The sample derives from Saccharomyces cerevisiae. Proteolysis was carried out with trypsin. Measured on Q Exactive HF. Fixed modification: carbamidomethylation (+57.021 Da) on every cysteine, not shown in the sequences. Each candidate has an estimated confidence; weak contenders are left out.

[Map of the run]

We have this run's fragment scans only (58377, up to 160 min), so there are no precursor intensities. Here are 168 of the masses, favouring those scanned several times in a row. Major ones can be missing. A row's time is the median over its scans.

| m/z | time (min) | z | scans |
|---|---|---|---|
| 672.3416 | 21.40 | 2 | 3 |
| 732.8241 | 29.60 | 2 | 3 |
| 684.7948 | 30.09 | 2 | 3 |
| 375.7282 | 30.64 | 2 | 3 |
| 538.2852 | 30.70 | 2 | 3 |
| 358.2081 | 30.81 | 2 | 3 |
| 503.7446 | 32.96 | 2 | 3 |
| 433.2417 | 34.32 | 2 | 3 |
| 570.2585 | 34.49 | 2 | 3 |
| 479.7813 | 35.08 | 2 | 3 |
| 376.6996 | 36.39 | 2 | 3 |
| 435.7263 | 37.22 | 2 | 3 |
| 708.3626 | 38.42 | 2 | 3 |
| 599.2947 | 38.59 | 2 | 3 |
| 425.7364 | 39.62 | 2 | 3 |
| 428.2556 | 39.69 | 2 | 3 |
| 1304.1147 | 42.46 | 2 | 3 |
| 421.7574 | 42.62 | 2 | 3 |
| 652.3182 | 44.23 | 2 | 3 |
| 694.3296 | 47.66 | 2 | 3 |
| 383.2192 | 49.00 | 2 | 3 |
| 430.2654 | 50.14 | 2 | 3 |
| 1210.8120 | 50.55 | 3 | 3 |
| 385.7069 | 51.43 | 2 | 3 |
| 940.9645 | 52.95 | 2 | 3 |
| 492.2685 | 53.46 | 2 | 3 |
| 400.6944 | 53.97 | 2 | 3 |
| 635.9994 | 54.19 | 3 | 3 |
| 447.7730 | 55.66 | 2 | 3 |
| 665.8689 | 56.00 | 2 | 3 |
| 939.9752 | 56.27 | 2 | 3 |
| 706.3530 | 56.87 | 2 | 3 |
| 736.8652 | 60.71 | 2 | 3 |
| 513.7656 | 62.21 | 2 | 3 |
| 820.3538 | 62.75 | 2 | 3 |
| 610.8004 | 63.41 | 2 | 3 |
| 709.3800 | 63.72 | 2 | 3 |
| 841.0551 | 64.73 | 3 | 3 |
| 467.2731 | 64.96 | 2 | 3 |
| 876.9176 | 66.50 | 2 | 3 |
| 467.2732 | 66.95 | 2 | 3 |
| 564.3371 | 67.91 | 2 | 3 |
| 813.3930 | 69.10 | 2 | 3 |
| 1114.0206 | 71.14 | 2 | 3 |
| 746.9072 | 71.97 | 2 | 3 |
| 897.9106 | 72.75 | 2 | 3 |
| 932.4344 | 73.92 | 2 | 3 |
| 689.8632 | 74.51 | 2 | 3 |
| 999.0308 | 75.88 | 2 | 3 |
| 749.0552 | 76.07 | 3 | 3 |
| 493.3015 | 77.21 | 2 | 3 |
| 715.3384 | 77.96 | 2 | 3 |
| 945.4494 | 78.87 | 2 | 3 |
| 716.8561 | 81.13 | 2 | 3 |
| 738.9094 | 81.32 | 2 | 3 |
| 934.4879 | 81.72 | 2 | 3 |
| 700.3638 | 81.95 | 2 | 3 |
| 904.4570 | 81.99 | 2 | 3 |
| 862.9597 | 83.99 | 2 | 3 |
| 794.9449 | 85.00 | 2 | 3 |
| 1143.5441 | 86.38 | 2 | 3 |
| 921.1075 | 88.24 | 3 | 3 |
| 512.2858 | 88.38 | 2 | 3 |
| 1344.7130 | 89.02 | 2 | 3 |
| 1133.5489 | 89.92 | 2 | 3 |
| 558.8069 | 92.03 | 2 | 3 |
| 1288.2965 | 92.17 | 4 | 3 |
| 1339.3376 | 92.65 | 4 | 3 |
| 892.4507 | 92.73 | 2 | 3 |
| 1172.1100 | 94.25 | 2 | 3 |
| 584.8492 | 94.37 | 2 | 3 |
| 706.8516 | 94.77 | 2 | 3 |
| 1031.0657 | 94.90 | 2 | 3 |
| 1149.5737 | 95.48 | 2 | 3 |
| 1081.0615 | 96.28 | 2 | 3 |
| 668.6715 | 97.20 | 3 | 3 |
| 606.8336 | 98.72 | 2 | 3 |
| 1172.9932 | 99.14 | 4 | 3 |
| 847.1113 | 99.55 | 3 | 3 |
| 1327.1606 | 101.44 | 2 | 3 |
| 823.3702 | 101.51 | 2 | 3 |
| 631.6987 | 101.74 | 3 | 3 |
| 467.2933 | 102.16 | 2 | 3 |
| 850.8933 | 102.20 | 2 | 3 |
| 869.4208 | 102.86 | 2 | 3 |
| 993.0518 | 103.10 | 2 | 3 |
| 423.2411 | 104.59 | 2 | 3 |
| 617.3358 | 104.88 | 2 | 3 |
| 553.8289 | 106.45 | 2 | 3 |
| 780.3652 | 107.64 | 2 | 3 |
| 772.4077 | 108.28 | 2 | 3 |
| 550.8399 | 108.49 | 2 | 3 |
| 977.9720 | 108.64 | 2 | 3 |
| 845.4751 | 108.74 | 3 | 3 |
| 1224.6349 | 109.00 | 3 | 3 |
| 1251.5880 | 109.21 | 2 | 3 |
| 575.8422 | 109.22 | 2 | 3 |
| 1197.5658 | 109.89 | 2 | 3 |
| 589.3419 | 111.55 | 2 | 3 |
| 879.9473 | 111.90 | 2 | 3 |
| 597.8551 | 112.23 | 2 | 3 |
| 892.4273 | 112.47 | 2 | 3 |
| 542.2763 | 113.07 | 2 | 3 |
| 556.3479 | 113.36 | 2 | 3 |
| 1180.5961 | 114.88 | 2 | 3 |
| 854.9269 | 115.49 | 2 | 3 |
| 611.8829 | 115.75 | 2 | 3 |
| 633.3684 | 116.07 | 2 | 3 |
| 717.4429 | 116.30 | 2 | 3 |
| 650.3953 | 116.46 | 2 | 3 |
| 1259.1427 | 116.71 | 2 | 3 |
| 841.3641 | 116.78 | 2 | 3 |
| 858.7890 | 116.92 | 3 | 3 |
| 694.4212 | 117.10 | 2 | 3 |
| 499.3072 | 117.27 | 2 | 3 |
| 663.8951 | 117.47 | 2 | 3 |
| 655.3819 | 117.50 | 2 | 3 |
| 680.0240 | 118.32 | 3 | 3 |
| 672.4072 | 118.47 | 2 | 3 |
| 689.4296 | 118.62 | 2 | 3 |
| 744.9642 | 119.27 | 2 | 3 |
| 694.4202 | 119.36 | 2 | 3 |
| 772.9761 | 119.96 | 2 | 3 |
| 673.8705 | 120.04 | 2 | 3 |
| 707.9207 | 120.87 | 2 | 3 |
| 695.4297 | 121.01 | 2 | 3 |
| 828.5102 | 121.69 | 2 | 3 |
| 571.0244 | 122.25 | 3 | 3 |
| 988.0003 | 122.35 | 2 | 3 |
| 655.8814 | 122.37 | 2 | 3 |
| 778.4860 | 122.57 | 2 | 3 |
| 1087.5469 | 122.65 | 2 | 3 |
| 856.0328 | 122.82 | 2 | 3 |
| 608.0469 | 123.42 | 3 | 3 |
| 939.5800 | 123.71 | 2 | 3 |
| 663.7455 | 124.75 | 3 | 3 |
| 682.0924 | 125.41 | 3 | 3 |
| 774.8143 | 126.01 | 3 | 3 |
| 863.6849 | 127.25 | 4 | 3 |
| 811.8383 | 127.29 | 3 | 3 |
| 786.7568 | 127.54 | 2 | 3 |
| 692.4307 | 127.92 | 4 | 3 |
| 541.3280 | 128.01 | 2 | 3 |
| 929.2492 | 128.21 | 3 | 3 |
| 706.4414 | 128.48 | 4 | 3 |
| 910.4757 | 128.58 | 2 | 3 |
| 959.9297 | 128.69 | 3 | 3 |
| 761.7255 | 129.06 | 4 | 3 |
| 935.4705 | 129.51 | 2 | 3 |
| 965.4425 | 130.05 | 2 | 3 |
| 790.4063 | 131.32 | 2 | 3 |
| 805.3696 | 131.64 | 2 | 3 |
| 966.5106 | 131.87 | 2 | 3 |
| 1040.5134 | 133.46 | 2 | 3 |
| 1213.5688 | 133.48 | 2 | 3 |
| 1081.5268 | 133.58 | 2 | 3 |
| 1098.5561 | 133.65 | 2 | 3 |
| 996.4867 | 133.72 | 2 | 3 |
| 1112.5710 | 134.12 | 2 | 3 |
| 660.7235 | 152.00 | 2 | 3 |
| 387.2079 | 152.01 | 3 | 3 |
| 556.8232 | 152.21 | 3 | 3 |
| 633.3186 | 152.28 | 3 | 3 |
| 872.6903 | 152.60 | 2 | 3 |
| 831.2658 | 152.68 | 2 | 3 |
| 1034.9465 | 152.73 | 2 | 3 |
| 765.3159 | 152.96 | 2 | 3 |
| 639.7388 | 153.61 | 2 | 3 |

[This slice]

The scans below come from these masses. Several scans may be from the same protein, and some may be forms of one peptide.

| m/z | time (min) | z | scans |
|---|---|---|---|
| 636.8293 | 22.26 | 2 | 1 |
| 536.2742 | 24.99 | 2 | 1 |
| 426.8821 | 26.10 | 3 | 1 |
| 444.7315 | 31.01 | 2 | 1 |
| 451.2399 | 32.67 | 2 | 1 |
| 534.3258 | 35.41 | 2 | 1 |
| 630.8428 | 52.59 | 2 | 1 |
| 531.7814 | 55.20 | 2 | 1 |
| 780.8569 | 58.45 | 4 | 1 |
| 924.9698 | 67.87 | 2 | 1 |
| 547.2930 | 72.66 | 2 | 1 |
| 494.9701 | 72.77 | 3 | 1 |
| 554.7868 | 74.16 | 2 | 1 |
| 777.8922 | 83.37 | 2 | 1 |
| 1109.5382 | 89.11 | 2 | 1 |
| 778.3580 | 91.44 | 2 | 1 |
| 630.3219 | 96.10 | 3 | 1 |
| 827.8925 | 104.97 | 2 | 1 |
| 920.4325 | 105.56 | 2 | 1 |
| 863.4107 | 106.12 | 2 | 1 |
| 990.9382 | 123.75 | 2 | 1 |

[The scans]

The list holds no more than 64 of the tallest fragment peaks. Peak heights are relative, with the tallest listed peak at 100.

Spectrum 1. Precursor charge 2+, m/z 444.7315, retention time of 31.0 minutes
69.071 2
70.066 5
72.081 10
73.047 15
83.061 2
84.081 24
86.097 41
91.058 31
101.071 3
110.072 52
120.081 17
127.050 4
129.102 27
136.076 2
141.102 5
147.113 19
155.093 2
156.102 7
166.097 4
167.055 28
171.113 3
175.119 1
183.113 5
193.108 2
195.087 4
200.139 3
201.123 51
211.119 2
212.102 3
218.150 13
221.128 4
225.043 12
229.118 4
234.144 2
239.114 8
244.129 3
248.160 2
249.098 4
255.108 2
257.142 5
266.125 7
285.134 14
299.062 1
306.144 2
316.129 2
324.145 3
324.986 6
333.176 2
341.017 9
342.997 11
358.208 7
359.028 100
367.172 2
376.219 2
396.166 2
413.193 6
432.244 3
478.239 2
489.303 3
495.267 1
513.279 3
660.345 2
Possible sequences: {"DIFHQTK": 0.95}
Protein: F-actin-capping protein subunit beta (CAP2, P13517)
Identified fragments: 84.081 imm(K-NH3), 86.097 imm(L/I), 101.071 imm(Q), 110.072 imm(H), 120.081 imm(F), 129.102 y1-H2O, 147.113 y1, 201.123 a2, 229.118 b2, 248.160 y2, 257.142 y4(2+), 358.208 y3-H2O, 367.172 HQT internal, 376.219 y3, 413.193 FHQ internal, 495.267 y4-H2O, 513.279 y4, 660.345 y5

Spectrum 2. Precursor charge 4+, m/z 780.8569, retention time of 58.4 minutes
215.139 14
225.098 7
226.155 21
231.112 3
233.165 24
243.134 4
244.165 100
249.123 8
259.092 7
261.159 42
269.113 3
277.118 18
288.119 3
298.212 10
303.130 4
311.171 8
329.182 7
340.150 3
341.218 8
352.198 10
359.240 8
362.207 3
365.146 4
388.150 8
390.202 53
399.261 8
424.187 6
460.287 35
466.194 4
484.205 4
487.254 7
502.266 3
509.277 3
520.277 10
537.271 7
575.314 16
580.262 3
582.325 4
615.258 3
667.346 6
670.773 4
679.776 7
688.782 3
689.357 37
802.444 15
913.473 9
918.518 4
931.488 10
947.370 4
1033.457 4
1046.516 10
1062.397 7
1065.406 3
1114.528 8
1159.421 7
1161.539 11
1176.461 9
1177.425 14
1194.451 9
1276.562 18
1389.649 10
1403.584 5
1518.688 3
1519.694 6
Possible sequences: {"LIESETNRDDDDKAELDDDELNDTLAR": 0.90}
Protein: Nuclear protein STH1/NPS1 (STH1, P32597)
Identified fragments: 311.171 KAE-H2O internal, 329.182 KAE internal, 359.240 y3, 460.287 y4, 575.314 y5, 689.357 y6, 802.444 y7, 913.473 y8-H2O, 931.488 y8, 1046.516 y9, 1161.539 y10, 1276.562 y11, 1389.649 y12, 1403.584 b12, 1518.688 y13, 1519.694 y13 iso1

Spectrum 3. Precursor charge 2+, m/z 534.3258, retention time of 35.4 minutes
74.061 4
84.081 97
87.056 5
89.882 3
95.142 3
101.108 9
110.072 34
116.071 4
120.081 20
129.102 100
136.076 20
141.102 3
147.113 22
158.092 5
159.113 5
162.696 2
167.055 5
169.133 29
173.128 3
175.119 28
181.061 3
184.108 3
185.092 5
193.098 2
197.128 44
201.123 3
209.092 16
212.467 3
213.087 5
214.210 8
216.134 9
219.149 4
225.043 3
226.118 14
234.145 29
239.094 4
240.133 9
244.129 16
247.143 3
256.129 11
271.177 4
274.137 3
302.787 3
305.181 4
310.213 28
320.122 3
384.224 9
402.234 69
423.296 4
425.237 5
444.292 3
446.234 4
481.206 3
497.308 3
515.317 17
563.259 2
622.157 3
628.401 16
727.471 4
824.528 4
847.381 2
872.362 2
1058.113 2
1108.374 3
Possible sequences: {"KDPVILPASK": 0.99}
Protein: E4 ubiquitin-protein ligase UFD2 (UFD2, P54860)
Identified fragments: 84.081 imm(K-NH3), 101.108 a1, 129.102 y1-H2O, 147.113 y1, 216.134 a2, 226.118 b2-H2O, 234.145 y2, 244.129 b2, 256.129 PAS internal, 305.181 y3, 310.213 PVI internal, 384.224 y4-H2O, 402.234 y4, 423.296 PVIL internal, 425.237 DPVI internal, 497.308 y5-H2O, 515.317 y5, 628.401 y6, 727.471 y7, 824.528 y8

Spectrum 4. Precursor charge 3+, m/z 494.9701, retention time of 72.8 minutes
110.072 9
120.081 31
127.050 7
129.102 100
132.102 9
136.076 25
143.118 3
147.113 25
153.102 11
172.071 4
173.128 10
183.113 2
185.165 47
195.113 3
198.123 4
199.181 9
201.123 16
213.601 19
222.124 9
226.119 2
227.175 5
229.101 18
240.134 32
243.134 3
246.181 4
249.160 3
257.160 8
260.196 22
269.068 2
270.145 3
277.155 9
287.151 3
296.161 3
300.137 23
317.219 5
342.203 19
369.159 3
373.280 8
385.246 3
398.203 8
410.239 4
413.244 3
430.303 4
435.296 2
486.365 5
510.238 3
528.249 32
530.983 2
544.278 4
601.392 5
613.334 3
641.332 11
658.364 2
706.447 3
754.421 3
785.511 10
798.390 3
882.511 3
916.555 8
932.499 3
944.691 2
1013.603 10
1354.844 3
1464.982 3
Possible sequences: {"VIEKPMAIDIILK": 0.99}
Protein: Nuclear protein STH1/NPS1 (STH1, P32597)
Identified fragments: 129.102 y1-H2O, 147.113 y1, 185.165 a2, 260.196 y2, 300.137 PMA internal, 342.203 b3, 373.280 y3, 486.365 y4, 528.249 PMAID internal, 601.392 y5, 641.332 PMAIDI internal, 785.511 y7, 882.511 b8, 916.555 y8, 1013.603 y9

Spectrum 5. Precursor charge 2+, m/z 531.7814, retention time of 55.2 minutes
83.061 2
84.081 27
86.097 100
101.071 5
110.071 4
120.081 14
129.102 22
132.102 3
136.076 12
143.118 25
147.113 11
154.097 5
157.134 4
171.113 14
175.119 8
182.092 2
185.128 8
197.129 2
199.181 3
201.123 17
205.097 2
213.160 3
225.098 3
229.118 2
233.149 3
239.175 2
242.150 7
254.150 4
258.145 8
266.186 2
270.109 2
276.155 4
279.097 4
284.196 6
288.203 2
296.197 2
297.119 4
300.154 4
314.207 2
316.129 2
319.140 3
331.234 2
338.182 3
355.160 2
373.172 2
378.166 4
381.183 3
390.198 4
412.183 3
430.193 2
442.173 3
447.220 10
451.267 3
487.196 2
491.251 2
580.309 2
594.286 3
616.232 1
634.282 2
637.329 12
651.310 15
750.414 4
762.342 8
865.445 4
Possible sequences: {"GLLQGFGNEK": 0.99}
Protein: Ribonucleoside-diphosphate reductase small chain 2 (RNR4, P49723)
Identified fragments: 84.081 imm(K-NH3), 86.097 imm(L/I), 101.071 imm(Q), 120.081 imm(F), 129.102 y1-H2O, 143.118 a2, 147.113 y1, 171.113 b2, 205.097 GF internal, 242.150 LQ internal, 258.145 y2-H2O, 266.186 b3-H2O, 276.155 y2, 284.196 b3, 319.140 FGN internal, 373.172 y3-NH3, 381.183 y7-H2O(2+), 390.198 y3, 430.193 y4-NH3, 447.220 y4, 451.267 b5-H2O, 594.286 y5, 634.282 y6-NH3, 651.310 y6, 762.342 y7-NH3

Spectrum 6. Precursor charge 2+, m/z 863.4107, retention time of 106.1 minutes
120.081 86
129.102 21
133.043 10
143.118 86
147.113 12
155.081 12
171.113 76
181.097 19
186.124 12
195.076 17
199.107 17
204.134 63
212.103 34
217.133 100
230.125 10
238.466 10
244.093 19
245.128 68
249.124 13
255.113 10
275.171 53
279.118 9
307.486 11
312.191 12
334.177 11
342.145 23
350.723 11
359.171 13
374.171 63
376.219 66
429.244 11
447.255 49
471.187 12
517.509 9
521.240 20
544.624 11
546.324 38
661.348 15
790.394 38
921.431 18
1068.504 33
Possible sequences: {"AVNPFEFMEDVATAGK": 0.99}
Protein: Ribonucleoside-diphosphate reductase small chain 2 (RNR4, P49723)
Identified fragments: 120.081 imm(F), 129.102 y1-H2O, 143.118 a2, 147.113 y1, 171.113 b2, 186.124 y2-H2O, 204.134 y2, 212.103 NP internal, 217.133 PF-CO internal, 245.128 PF internal, 275.171 y3, 279.118 FM internal, 359.171 NPF internal, 374.171 PFE internal, 376.219 y4, 429.244 y5-H2O, 447.255 y5, 521.240 PFEF internal, 546.324 y6, 661.348 y7, 790.394 y8, 921.431 y9, 1068.504 y10

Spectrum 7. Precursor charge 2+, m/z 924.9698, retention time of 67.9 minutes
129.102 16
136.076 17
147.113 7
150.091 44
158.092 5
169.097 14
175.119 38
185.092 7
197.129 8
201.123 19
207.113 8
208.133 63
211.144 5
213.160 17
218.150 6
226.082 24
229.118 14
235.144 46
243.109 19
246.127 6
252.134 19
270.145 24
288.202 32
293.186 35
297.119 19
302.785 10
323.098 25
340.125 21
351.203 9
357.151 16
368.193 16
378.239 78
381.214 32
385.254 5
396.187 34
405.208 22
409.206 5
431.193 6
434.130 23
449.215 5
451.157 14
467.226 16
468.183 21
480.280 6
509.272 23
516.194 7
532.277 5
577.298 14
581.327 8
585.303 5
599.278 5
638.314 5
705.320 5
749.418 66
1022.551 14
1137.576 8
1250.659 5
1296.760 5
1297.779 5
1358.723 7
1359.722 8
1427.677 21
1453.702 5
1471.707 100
Possible sequences: {"ENNQLLDSSVPATVYAK": 0.99}
Protein: Uncharacterized oxidoreductase YIR035C (YIR035C, P40579)
Identified fragments: 129.102 y1-H2O, 136.076 imm(Y), 147.113 y1, 201.123 y2-NH3, 218.150 y2, 226.082 b2-H2O, 252.134 PAT-H2O internal, 270.145 PAT internal, 340.125 b3-H2O, 357.151 NNQ internal, 381.214 y3, 468.183 b4-H2O, 480.280 y4, 532.277 PATVY internal, 581.327 y5, 599.278 b5, 749.418 y7, 1022.551 y10, 1137.576 y11, 1250.659 y12

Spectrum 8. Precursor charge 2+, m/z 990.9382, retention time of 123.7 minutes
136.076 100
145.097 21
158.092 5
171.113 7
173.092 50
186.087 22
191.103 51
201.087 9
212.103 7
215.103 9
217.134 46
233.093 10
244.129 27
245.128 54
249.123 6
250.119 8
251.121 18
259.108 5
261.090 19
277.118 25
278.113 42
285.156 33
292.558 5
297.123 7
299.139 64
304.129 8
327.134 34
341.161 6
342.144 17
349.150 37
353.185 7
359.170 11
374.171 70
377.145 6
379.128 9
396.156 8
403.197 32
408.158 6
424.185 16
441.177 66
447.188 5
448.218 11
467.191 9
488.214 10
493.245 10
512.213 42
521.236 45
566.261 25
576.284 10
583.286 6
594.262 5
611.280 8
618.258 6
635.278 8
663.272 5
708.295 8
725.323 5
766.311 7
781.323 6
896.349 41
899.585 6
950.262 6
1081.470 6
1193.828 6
Possible sequences: {"YYNAVNPFEFMEDVATA": 0.85}
Protein: Ribonucleoside-diphosphate reductase small chain 2 (RNR4, P49723)
Identified fragments: 136.076 imm(Y), 173.092 y2-H2O, 191.103 y2, 244.129 y3-H2O, 285.156 NAV internal, 299.139 a2, 327.134 b2, 349.150 YNA internal, 359.170 NPF internal, 374.171 PFE internal, 408.158 EFM internal, 424.185 FEF internal, 441.177 b3, 448.218 YNAV internal, 488.214 NPFE internal, 512.213 b4, 521.236 PFEF internal, 583.286 a5, 611.280 b5, 708.295 b6-NH3, 725.323 b6, 781.323 PFEFME internal, 1081.470 b9-NH3

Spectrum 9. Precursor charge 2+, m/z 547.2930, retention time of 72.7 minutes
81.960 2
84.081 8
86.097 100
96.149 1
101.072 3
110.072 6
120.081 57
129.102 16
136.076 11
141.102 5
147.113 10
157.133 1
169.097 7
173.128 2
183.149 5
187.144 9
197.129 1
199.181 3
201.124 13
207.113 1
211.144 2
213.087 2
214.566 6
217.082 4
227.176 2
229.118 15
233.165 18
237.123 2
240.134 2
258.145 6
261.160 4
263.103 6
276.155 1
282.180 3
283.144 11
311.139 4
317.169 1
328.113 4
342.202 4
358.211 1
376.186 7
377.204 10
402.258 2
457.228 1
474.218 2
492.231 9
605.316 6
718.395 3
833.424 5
Possible sequences: {"IFDLIDTEK": 0.99}
Protein: 6-phosphogluconolactonase-like protein 1 (SOL1, P50278)
Identified fragments: 84.081 imm(K-NH3), 86.097 imm(L/I), 120.081 imm(F), 129.102 y1-H2O, 147.113 y1, 199.181 LI-CO internal, 201.124 DL-CO internal, 217.082 DT internal, 227.176 LI internal, 229.118 DL internal, 233.165 a2, 258.145 y2-H2O, 261.160 b2, 263.103 FD internal, 276.155 y2, 342.202 DLI internal, 376.186 b3, 377.204 y3, 457.228 DLID internal, 474.218 y4-H2O, 492.231 y4, 605.316 y5, 718.395 y6, 833.424 y7

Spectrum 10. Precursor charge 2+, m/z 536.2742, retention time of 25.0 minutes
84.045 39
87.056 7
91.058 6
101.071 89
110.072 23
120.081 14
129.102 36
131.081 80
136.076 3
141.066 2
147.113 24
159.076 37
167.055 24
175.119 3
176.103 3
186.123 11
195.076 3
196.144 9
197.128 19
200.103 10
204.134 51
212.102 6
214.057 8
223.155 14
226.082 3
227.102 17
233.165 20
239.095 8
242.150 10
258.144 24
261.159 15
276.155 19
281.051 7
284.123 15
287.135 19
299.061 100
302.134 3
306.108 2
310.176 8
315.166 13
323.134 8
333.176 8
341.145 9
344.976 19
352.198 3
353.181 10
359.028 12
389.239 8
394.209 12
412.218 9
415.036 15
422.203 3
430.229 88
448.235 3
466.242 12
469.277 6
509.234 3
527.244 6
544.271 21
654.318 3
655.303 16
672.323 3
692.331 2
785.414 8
Possible sequences: {"SAQLQNPEGK": 0.99}
Protein: Ribonucleoside-diphosphate reductase small chain 2 (RNR4, P49723)
Identified fragments: 84.045 imm(E-H2O), 87.056 imm(N), 101.071 imm(Q), 129.102 y1-H2O, 131.081 a2, 141.066 b2-H2O, 147.113 y1, 159.076 b2, 186.123 y2-H2O, 204.134 y2, 284.123 PEG internal, 287.135 b3, 315.166 y3-H2O, 323.134 NPE-H2O internal, 333.176 y3, 341.145 NPE internal, 412.218 y4-H2O, 430.229 y4, 448.235 y8-H2O(2+), 527.244 y5-NH3, 544.271 y5, 654.318 y6-H2O, 655.303 y6-NH3, 785.414 y7

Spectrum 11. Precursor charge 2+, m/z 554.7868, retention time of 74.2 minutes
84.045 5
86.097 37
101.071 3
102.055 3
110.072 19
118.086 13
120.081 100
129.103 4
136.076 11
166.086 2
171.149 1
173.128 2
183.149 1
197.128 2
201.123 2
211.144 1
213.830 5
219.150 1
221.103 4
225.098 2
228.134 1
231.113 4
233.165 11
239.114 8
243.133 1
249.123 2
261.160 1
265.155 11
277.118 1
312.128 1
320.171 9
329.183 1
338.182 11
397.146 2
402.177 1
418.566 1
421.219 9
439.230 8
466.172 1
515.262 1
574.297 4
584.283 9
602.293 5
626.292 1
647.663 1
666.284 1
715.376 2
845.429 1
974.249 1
Possible sequences: {"SIHTYIEFV": 0.99}
Protein: Ribonucleoside-diphosphate reductase small chain 2 (RNR4, P49723)
Identified fragments: 84.045 imm(E-H2O), 86.097 imm(L/I), 102.055 imm(E), 110.072 imm(H), 118.086 y1, 120.081 imm(F), 136.076 imm(Y), 173.128 a2, 201.123 b2, 221.103 HT-H2O internal, 239.114 HT internal, 243.133 IE internal, 249.123 EF-CO internal, 265.155 y2, 277.118 EF internal, 320.171 b3-H2O, 338.182 b3, 402.177 HTY internal, 421.219 b4-H2O, 439.230 b4, 515.262 IHTY internal, 574.297 a5, 584.283 b5-H2O, 602.293 b5, 715.376 b6

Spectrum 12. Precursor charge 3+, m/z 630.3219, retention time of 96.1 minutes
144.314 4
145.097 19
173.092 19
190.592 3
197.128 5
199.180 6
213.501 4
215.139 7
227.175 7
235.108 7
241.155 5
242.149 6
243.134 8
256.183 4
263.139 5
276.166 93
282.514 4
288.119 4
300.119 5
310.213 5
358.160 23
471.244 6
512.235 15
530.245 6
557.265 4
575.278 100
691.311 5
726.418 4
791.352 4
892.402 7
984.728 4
Possible sequences: {"TAIEDILQITTDPSDTR": 0.90}
Protein: E4 ubiquitin-protein ligase UFD2 (UFD2, P54860)
Identified fragments: 145.097 a2, 173.092 b2, 197.128 IT-H2O internal, 199.180 IL-CO internal, 215.139 IT internal, 227.175 IL internal, 242.149 LQ internal, 243.134 IE internal, 276.166 y2, 300.119 DPS internal, 358.160 IED internal, 471.244 IEDI internal, 512.235 b5-H2O, 530.245 b5, 557.265 y5-H2O, 575.278 y5, 791.352 y7, 892.402 y8

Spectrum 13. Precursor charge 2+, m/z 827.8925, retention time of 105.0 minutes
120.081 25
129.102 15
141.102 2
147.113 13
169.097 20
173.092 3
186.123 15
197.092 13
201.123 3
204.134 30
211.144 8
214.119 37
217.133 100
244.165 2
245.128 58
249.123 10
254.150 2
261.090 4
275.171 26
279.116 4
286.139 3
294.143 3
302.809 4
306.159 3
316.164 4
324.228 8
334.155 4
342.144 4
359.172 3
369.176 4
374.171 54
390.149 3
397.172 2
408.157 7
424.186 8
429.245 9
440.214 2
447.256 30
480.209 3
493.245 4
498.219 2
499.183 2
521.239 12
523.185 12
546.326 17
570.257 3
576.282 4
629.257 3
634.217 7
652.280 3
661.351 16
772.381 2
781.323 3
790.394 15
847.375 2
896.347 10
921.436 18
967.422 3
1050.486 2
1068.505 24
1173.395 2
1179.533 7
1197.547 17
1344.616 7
Against scan 6, this peptide measures about 71.04 Da lighter. Recurring here: scan 6's y2, y3, y5, y6, y7, y8, y9 and y10.
Possible sequences: {"VNPFEFMEDVATAGK": 0.99}
Protein: Ribonucleoside-diphosphate reductase small chain 2 (RNR4, P49723)
Identified fragments: 120.081 imm(F), 129.102 y1-H2O, 147.113 y1, 173.092 AT internal, 186.123 a2, 197.092 b2-NH3, 204.134 y2, 214.119 b2, 217.133 PF-CO internal, 245.128 PF internal, 261.090 ME internal, 275.171 y3, 279.116 FM internal, 286.139 DVA internal, 294.143 b3-NH3, 359.172 NPF internal, 374.171 PFE internal, 390.149 EFM-H2O internal, 408.157 EFM internal, 424.186 FEF internal, 429.245 y5-H2O, 447.256 y5, 521.239 PFEF internal, 523.185 FMED internal, 546.326 y6, 570.257 b5-NH3, 652.280 PFEFM internal, 661.351 y7, 772.381 y8-H2O, 781.323 PFEFME internal, 790.394 y8, 847.375 b7-H2O, 921.436 y9, 1050.486 y10-H2O, 1068.505 y10, 1179.533 y11-H2O, 1197.547 y11, 1344.616 y12

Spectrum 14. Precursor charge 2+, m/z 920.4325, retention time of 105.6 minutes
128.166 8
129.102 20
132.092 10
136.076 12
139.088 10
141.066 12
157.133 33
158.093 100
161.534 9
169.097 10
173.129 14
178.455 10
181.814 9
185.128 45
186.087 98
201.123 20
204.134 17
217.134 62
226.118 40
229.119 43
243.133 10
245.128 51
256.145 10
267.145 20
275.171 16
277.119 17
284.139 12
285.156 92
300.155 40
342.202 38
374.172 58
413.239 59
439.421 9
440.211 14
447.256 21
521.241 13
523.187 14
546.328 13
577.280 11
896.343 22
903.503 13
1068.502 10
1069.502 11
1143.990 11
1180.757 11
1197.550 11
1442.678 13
Against scan 6, this peptide measures about 114.04 Da heavier. The peaks in common include scan 6's y2, y3, y5, y6 and y10. Moved by the same mass: that scan's b2 to 285.156 (b3 here).
Possible sequences: {"NAVNPFEFMEDVATAGK": 0.99}
Protein: Ribonucleoside-diphosphate reductase small chain 2 (RNR4, P49723)
Identified fragments: 129.102 y1-H2O, 158.093 a2, 186.087 b2, 204.134 y2, 267.145 b3-H2O, 275.171 y3, 285.156 b3, 374.172 PFE internal, 447.256 y5, 521.241 PFEF internal, 523.187 FMED internal, 546.328 y6, 1068.502 y10, 1069.502 y10 iso1, 1197.550 y11

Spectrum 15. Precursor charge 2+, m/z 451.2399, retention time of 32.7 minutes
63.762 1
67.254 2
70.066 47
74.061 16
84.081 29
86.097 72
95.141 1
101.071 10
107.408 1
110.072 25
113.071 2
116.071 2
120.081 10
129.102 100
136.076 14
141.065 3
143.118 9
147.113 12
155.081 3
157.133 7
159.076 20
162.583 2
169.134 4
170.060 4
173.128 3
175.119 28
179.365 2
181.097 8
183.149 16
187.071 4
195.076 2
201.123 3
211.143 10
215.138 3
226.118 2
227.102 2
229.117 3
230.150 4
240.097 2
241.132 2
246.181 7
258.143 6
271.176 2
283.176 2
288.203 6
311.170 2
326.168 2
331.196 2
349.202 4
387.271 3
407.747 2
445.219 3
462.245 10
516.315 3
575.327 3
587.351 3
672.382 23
Possible sequences: {"DAQAEVIR": 0.99}
Protein: F-actin-capping protein subunit beta (CAP2, P13517)
Identified fragments: 86.097 imm(L/I), 101.071 imm(Q), 159.076 a2, 175.119 y1, 187.071 b2, 271.176 y2-NH3, 288.203 y2, 349.202 y6-H2O(2+), 387.271 y3, 516.315 y4, 587.351 y5

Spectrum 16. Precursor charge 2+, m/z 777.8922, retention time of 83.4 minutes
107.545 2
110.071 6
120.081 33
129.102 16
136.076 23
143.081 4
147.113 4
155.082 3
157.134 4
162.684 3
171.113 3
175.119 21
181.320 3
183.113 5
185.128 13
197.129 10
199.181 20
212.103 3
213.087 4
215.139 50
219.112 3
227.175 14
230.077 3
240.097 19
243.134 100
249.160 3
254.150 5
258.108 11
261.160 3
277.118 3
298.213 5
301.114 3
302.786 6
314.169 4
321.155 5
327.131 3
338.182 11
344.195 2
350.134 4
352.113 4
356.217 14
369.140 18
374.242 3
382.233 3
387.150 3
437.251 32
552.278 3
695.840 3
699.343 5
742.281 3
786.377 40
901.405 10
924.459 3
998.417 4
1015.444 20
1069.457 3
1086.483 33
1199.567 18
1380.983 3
Possible sequences: {"LEILANDSFDVYR": 0.99}
Protein: F-actin-capping protein subunit beta (CAP2, P13517)
Identified fragments: 120.081 imm(F), 136.076 imm(Y), 157.134 LA-CO internal, 175.119 y1, 185.128 LA internal, 199.181 IL-CO internal, 215.139 a2, 227.175 IL internal, 230.077 ND internal, 243.134 b2, 298.213 ILA internal, 301.114 AND internal, 321.155 y2-NH3, 338.182 y2, 350.134 DSF internal, 356.217 b3, 437.251 y3, 552.278 y4, 699.343 y5, 786.377 y6, 901.405 y7, 998.417 y8-NH3, 1015.444 y8, 1069.457 y9-NH3, 1086.483 y9, 1199.567 y10

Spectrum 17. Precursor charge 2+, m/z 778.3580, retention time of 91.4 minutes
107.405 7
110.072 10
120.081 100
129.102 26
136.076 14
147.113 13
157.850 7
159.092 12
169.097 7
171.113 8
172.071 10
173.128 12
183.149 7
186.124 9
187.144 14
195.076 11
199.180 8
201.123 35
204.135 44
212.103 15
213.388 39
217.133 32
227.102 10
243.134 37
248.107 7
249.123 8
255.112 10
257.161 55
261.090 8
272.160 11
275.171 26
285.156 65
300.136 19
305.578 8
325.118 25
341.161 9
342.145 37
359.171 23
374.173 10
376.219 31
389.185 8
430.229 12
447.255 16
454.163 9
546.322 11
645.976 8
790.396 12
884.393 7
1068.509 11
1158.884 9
Against scan 13, the neutral mass is about 99.07 Da lighter. Shared peaks include scan 13's y1, y2, y3, y5, y6, y8 and y10.
Possible sequences: {"NPFEFMEDVATAGK": 0.99}
Protein: Ribonucleoside-diphosphate reductase small chain 2 (RNR4, P49723)
Identified fragments: 120.081 imm(F), 129.102 y1-H2O, 147.113 y1, 186.124 y2-H2O, 195.076 b2-NH3, 204.135 y2, 212.103 b2, 257.161 y3-H2O, 272.160 VAT internal, 275.171 y3, 341.161 b3-H2O, 342.145 b3-NH3, 359.171 b3, 374.173 PFE internal, 376.219 y4, 430.229 y5-NH3, 447.255 y5, 546.322 y6, 790.396 y8, 1068.509 y10

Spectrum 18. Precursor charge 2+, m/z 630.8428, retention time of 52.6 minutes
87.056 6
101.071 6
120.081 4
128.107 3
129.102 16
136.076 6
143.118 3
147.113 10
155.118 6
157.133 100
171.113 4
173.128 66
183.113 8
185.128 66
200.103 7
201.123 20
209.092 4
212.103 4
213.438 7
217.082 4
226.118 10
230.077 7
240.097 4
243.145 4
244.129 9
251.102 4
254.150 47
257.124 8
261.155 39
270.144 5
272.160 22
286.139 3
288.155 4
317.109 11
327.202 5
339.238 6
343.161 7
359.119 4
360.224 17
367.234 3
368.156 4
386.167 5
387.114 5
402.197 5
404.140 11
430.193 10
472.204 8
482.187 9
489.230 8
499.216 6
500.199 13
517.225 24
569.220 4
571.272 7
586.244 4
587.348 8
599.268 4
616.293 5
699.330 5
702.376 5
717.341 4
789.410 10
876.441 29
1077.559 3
Possible sequences: {"ALSISSDNLVNK": 0.99}
Protein: Ribonucleoside-diphosphate reductase small chain 2 (RNR4, P49723)
Identified fragments: 87.056 imm(N), 129.102 y1-H2O, 147.113 y1, 157.133 a2, 173.128 LS-CO internal, 183.113 LS-H2O internal, 185.128 b2, 201.123 LS internal, 230.077 DN internal, 243.145 y2-H2O, 244.129 y2-NH3, 254.150 b3-H2O, 261.155 y2, 270.144 SIS-H2O internal, 272.160 b3, 288.155 SIS internal, 317.109 SDN internal, 327.202 NLV internal, 343.161 DNL internal, 360.224 y3, 367.234 b4-H2O, 404.140 SSDN internal, 430.193 SDNL internal, 587.348 y5, 702.376 y6, 789.410 y7, 876.441 y8

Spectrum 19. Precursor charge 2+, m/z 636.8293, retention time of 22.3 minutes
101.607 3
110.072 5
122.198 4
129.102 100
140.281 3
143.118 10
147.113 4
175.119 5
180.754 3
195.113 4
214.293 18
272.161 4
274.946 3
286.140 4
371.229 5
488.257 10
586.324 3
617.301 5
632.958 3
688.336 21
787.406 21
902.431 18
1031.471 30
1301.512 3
Possible sequences: {"LKEDVAEQQGR": 0.98}
Protein: Ribosomal RNA-processing protein 9 (RRP9, Q06506)
Identified fragments: 175.119 y1, 286.140 DVA internal, 371.229 b3, 488.257 y4, 617.301 y5, 688.336 y6, 787.406 y7, 902.431 y8, 1031.471 y9

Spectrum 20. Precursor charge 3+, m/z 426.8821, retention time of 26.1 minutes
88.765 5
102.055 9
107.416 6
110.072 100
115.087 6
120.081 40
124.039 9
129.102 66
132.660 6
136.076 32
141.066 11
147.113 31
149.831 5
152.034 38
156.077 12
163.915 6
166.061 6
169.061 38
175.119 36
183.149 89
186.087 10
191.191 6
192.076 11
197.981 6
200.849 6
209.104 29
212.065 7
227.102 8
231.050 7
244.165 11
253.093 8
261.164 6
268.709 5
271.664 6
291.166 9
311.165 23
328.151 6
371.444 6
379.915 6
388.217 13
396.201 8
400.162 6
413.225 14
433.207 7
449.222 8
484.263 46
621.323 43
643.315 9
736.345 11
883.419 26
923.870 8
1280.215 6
Possible sequences: {"GQPIFDHAHTR": 0.99}
Protein: Translation machinery-associated protein 16 (TMA16, Q08687)
Identified fragments: 110.072 imm(H), 120.081 imm(F), 169.061 b2-NH3, 175.119 y1, 186.087 b2, 209.104 HA internal, 253.093 DH internal, 311.165 y5(2+), 396.201 y3-NH3, 400.162 FDH internal, 413.225 y3, 433.207 y7-H2O(2+), 484.263 y4, 621.323 y5, 736.345 y6, 883.419 y7

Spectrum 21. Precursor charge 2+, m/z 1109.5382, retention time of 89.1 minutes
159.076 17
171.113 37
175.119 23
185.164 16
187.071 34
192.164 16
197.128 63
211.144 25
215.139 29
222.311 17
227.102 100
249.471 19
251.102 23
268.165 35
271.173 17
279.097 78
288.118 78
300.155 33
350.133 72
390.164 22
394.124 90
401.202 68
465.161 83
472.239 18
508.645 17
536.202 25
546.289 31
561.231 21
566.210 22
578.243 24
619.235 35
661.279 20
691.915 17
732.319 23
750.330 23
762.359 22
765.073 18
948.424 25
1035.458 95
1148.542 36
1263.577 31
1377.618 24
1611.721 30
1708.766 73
Possible sequences: {"GILPEPSFNDISGETDEELR": 0.90}
Protein: Ribosomal RNA-processing protein 9 (RRP9, Q06506)
Identified fragments: 171.113 b2, 175.119 y1, 271.173 y2-NH3, 288.118 GET internal, 546.289 y4, 561.231 PSFND internal, 762.359 y6, 948.424 y8, 1035.458 y9, 1148.542 y10, 1263.577 y11, 1377.618 y12, 1611.721 y14, 1708.766 y15

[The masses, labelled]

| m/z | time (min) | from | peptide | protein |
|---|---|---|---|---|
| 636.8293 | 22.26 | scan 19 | LKEDVAEQQGR | RRP9 |
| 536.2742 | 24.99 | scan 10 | SAQLQNPEGK | RNR4 |
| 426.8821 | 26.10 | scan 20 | GQPIFDHAHTR | TMA16 |
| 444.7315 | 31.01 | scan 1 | DIFHQTK | CAP2 |
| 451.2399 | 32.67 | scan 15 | DAQAEVIR | CAP2 |
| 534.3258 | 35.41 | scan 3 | KDPVILPASK | UFD2 |
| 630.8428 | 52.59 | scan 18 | ALSISSDNLVNK | RNR4 |
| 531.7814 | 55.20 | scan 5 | GLLQGFGNEK | RNR4 |
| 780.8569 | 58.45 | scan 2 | LIESETNRDDDDKAELDDDELNDTLAR | STH1 |
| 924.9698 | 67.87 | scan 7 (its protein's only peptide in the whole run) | ENNQLLDSSVPATVYAK | YIR035C (rests on one peptide) |
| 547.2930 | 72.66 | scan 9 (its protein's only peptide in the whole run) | IFDLIDTEK | SOL1 (rests on one peptide) |
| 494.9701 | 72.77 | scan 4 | VIEKPMAIDIILK | STH1 |
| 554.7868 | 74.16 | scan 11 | SIHTYIEFV | RNR4 |
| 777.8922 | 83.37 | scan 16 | LEILANDSFDVYR | CAP2 |
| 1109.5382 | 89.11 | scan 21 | GILPEPSFNDISGETDEELR | RRP9 |
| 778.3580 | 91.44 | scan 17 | NPFEFMEDVATAGK | RNR4 |
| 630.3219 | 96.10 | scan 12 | TAIEDILQITTDPSDTR | UFD2 |
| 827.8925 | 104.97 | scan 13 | VNPFEFMEDVATAGK | RNR4 |
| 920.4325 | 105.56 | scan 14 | NAVNPFEFMEDVATAGK | RNR4 |
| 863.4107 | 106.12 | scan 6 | AVNPFEFMEDVATAGK | RNR4 |
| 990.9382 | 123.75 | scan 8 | YYNAVNPFEFMEDVATA | RNR4 |

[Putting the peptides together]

- Scans 1, 15 and 16: 3 peptides of F-actin-capping protein subunit beta (CAP2, P13517). These scans cover residues 102-114, 255-261 and 275-282 of its 287 residues.
- Scans 2 and 4: 2 peptides of Nuclear protein STH1/NPS1 (STH1, P32597). These scans cover residues 961-987 and 1293-1305 of its 1359 residues.
- Scans 3 and 12: 2 peptides of E4 ubiquitin-protein ligase UFD2 (UFD2, P54860). These scans cover residues 2-18 and 895-904 of its 961 residues.
- Scans 5, 6, 8, 10, 11, 13, 14, 17 and 18: 9 peptides of Ribonucleoside-diphosphate reductase small chain 2 (RNR4, P49723). These scans cover residues 87-98, 105-114, 273-281 and 284-312 of its 345 residues.
- Scans 19 and 21: 2 peptides of Ribosomal RNA-processing protein 9 (RRP9, Q06506). These scans cover residues 121-131 and 441-460 of its 573 residues.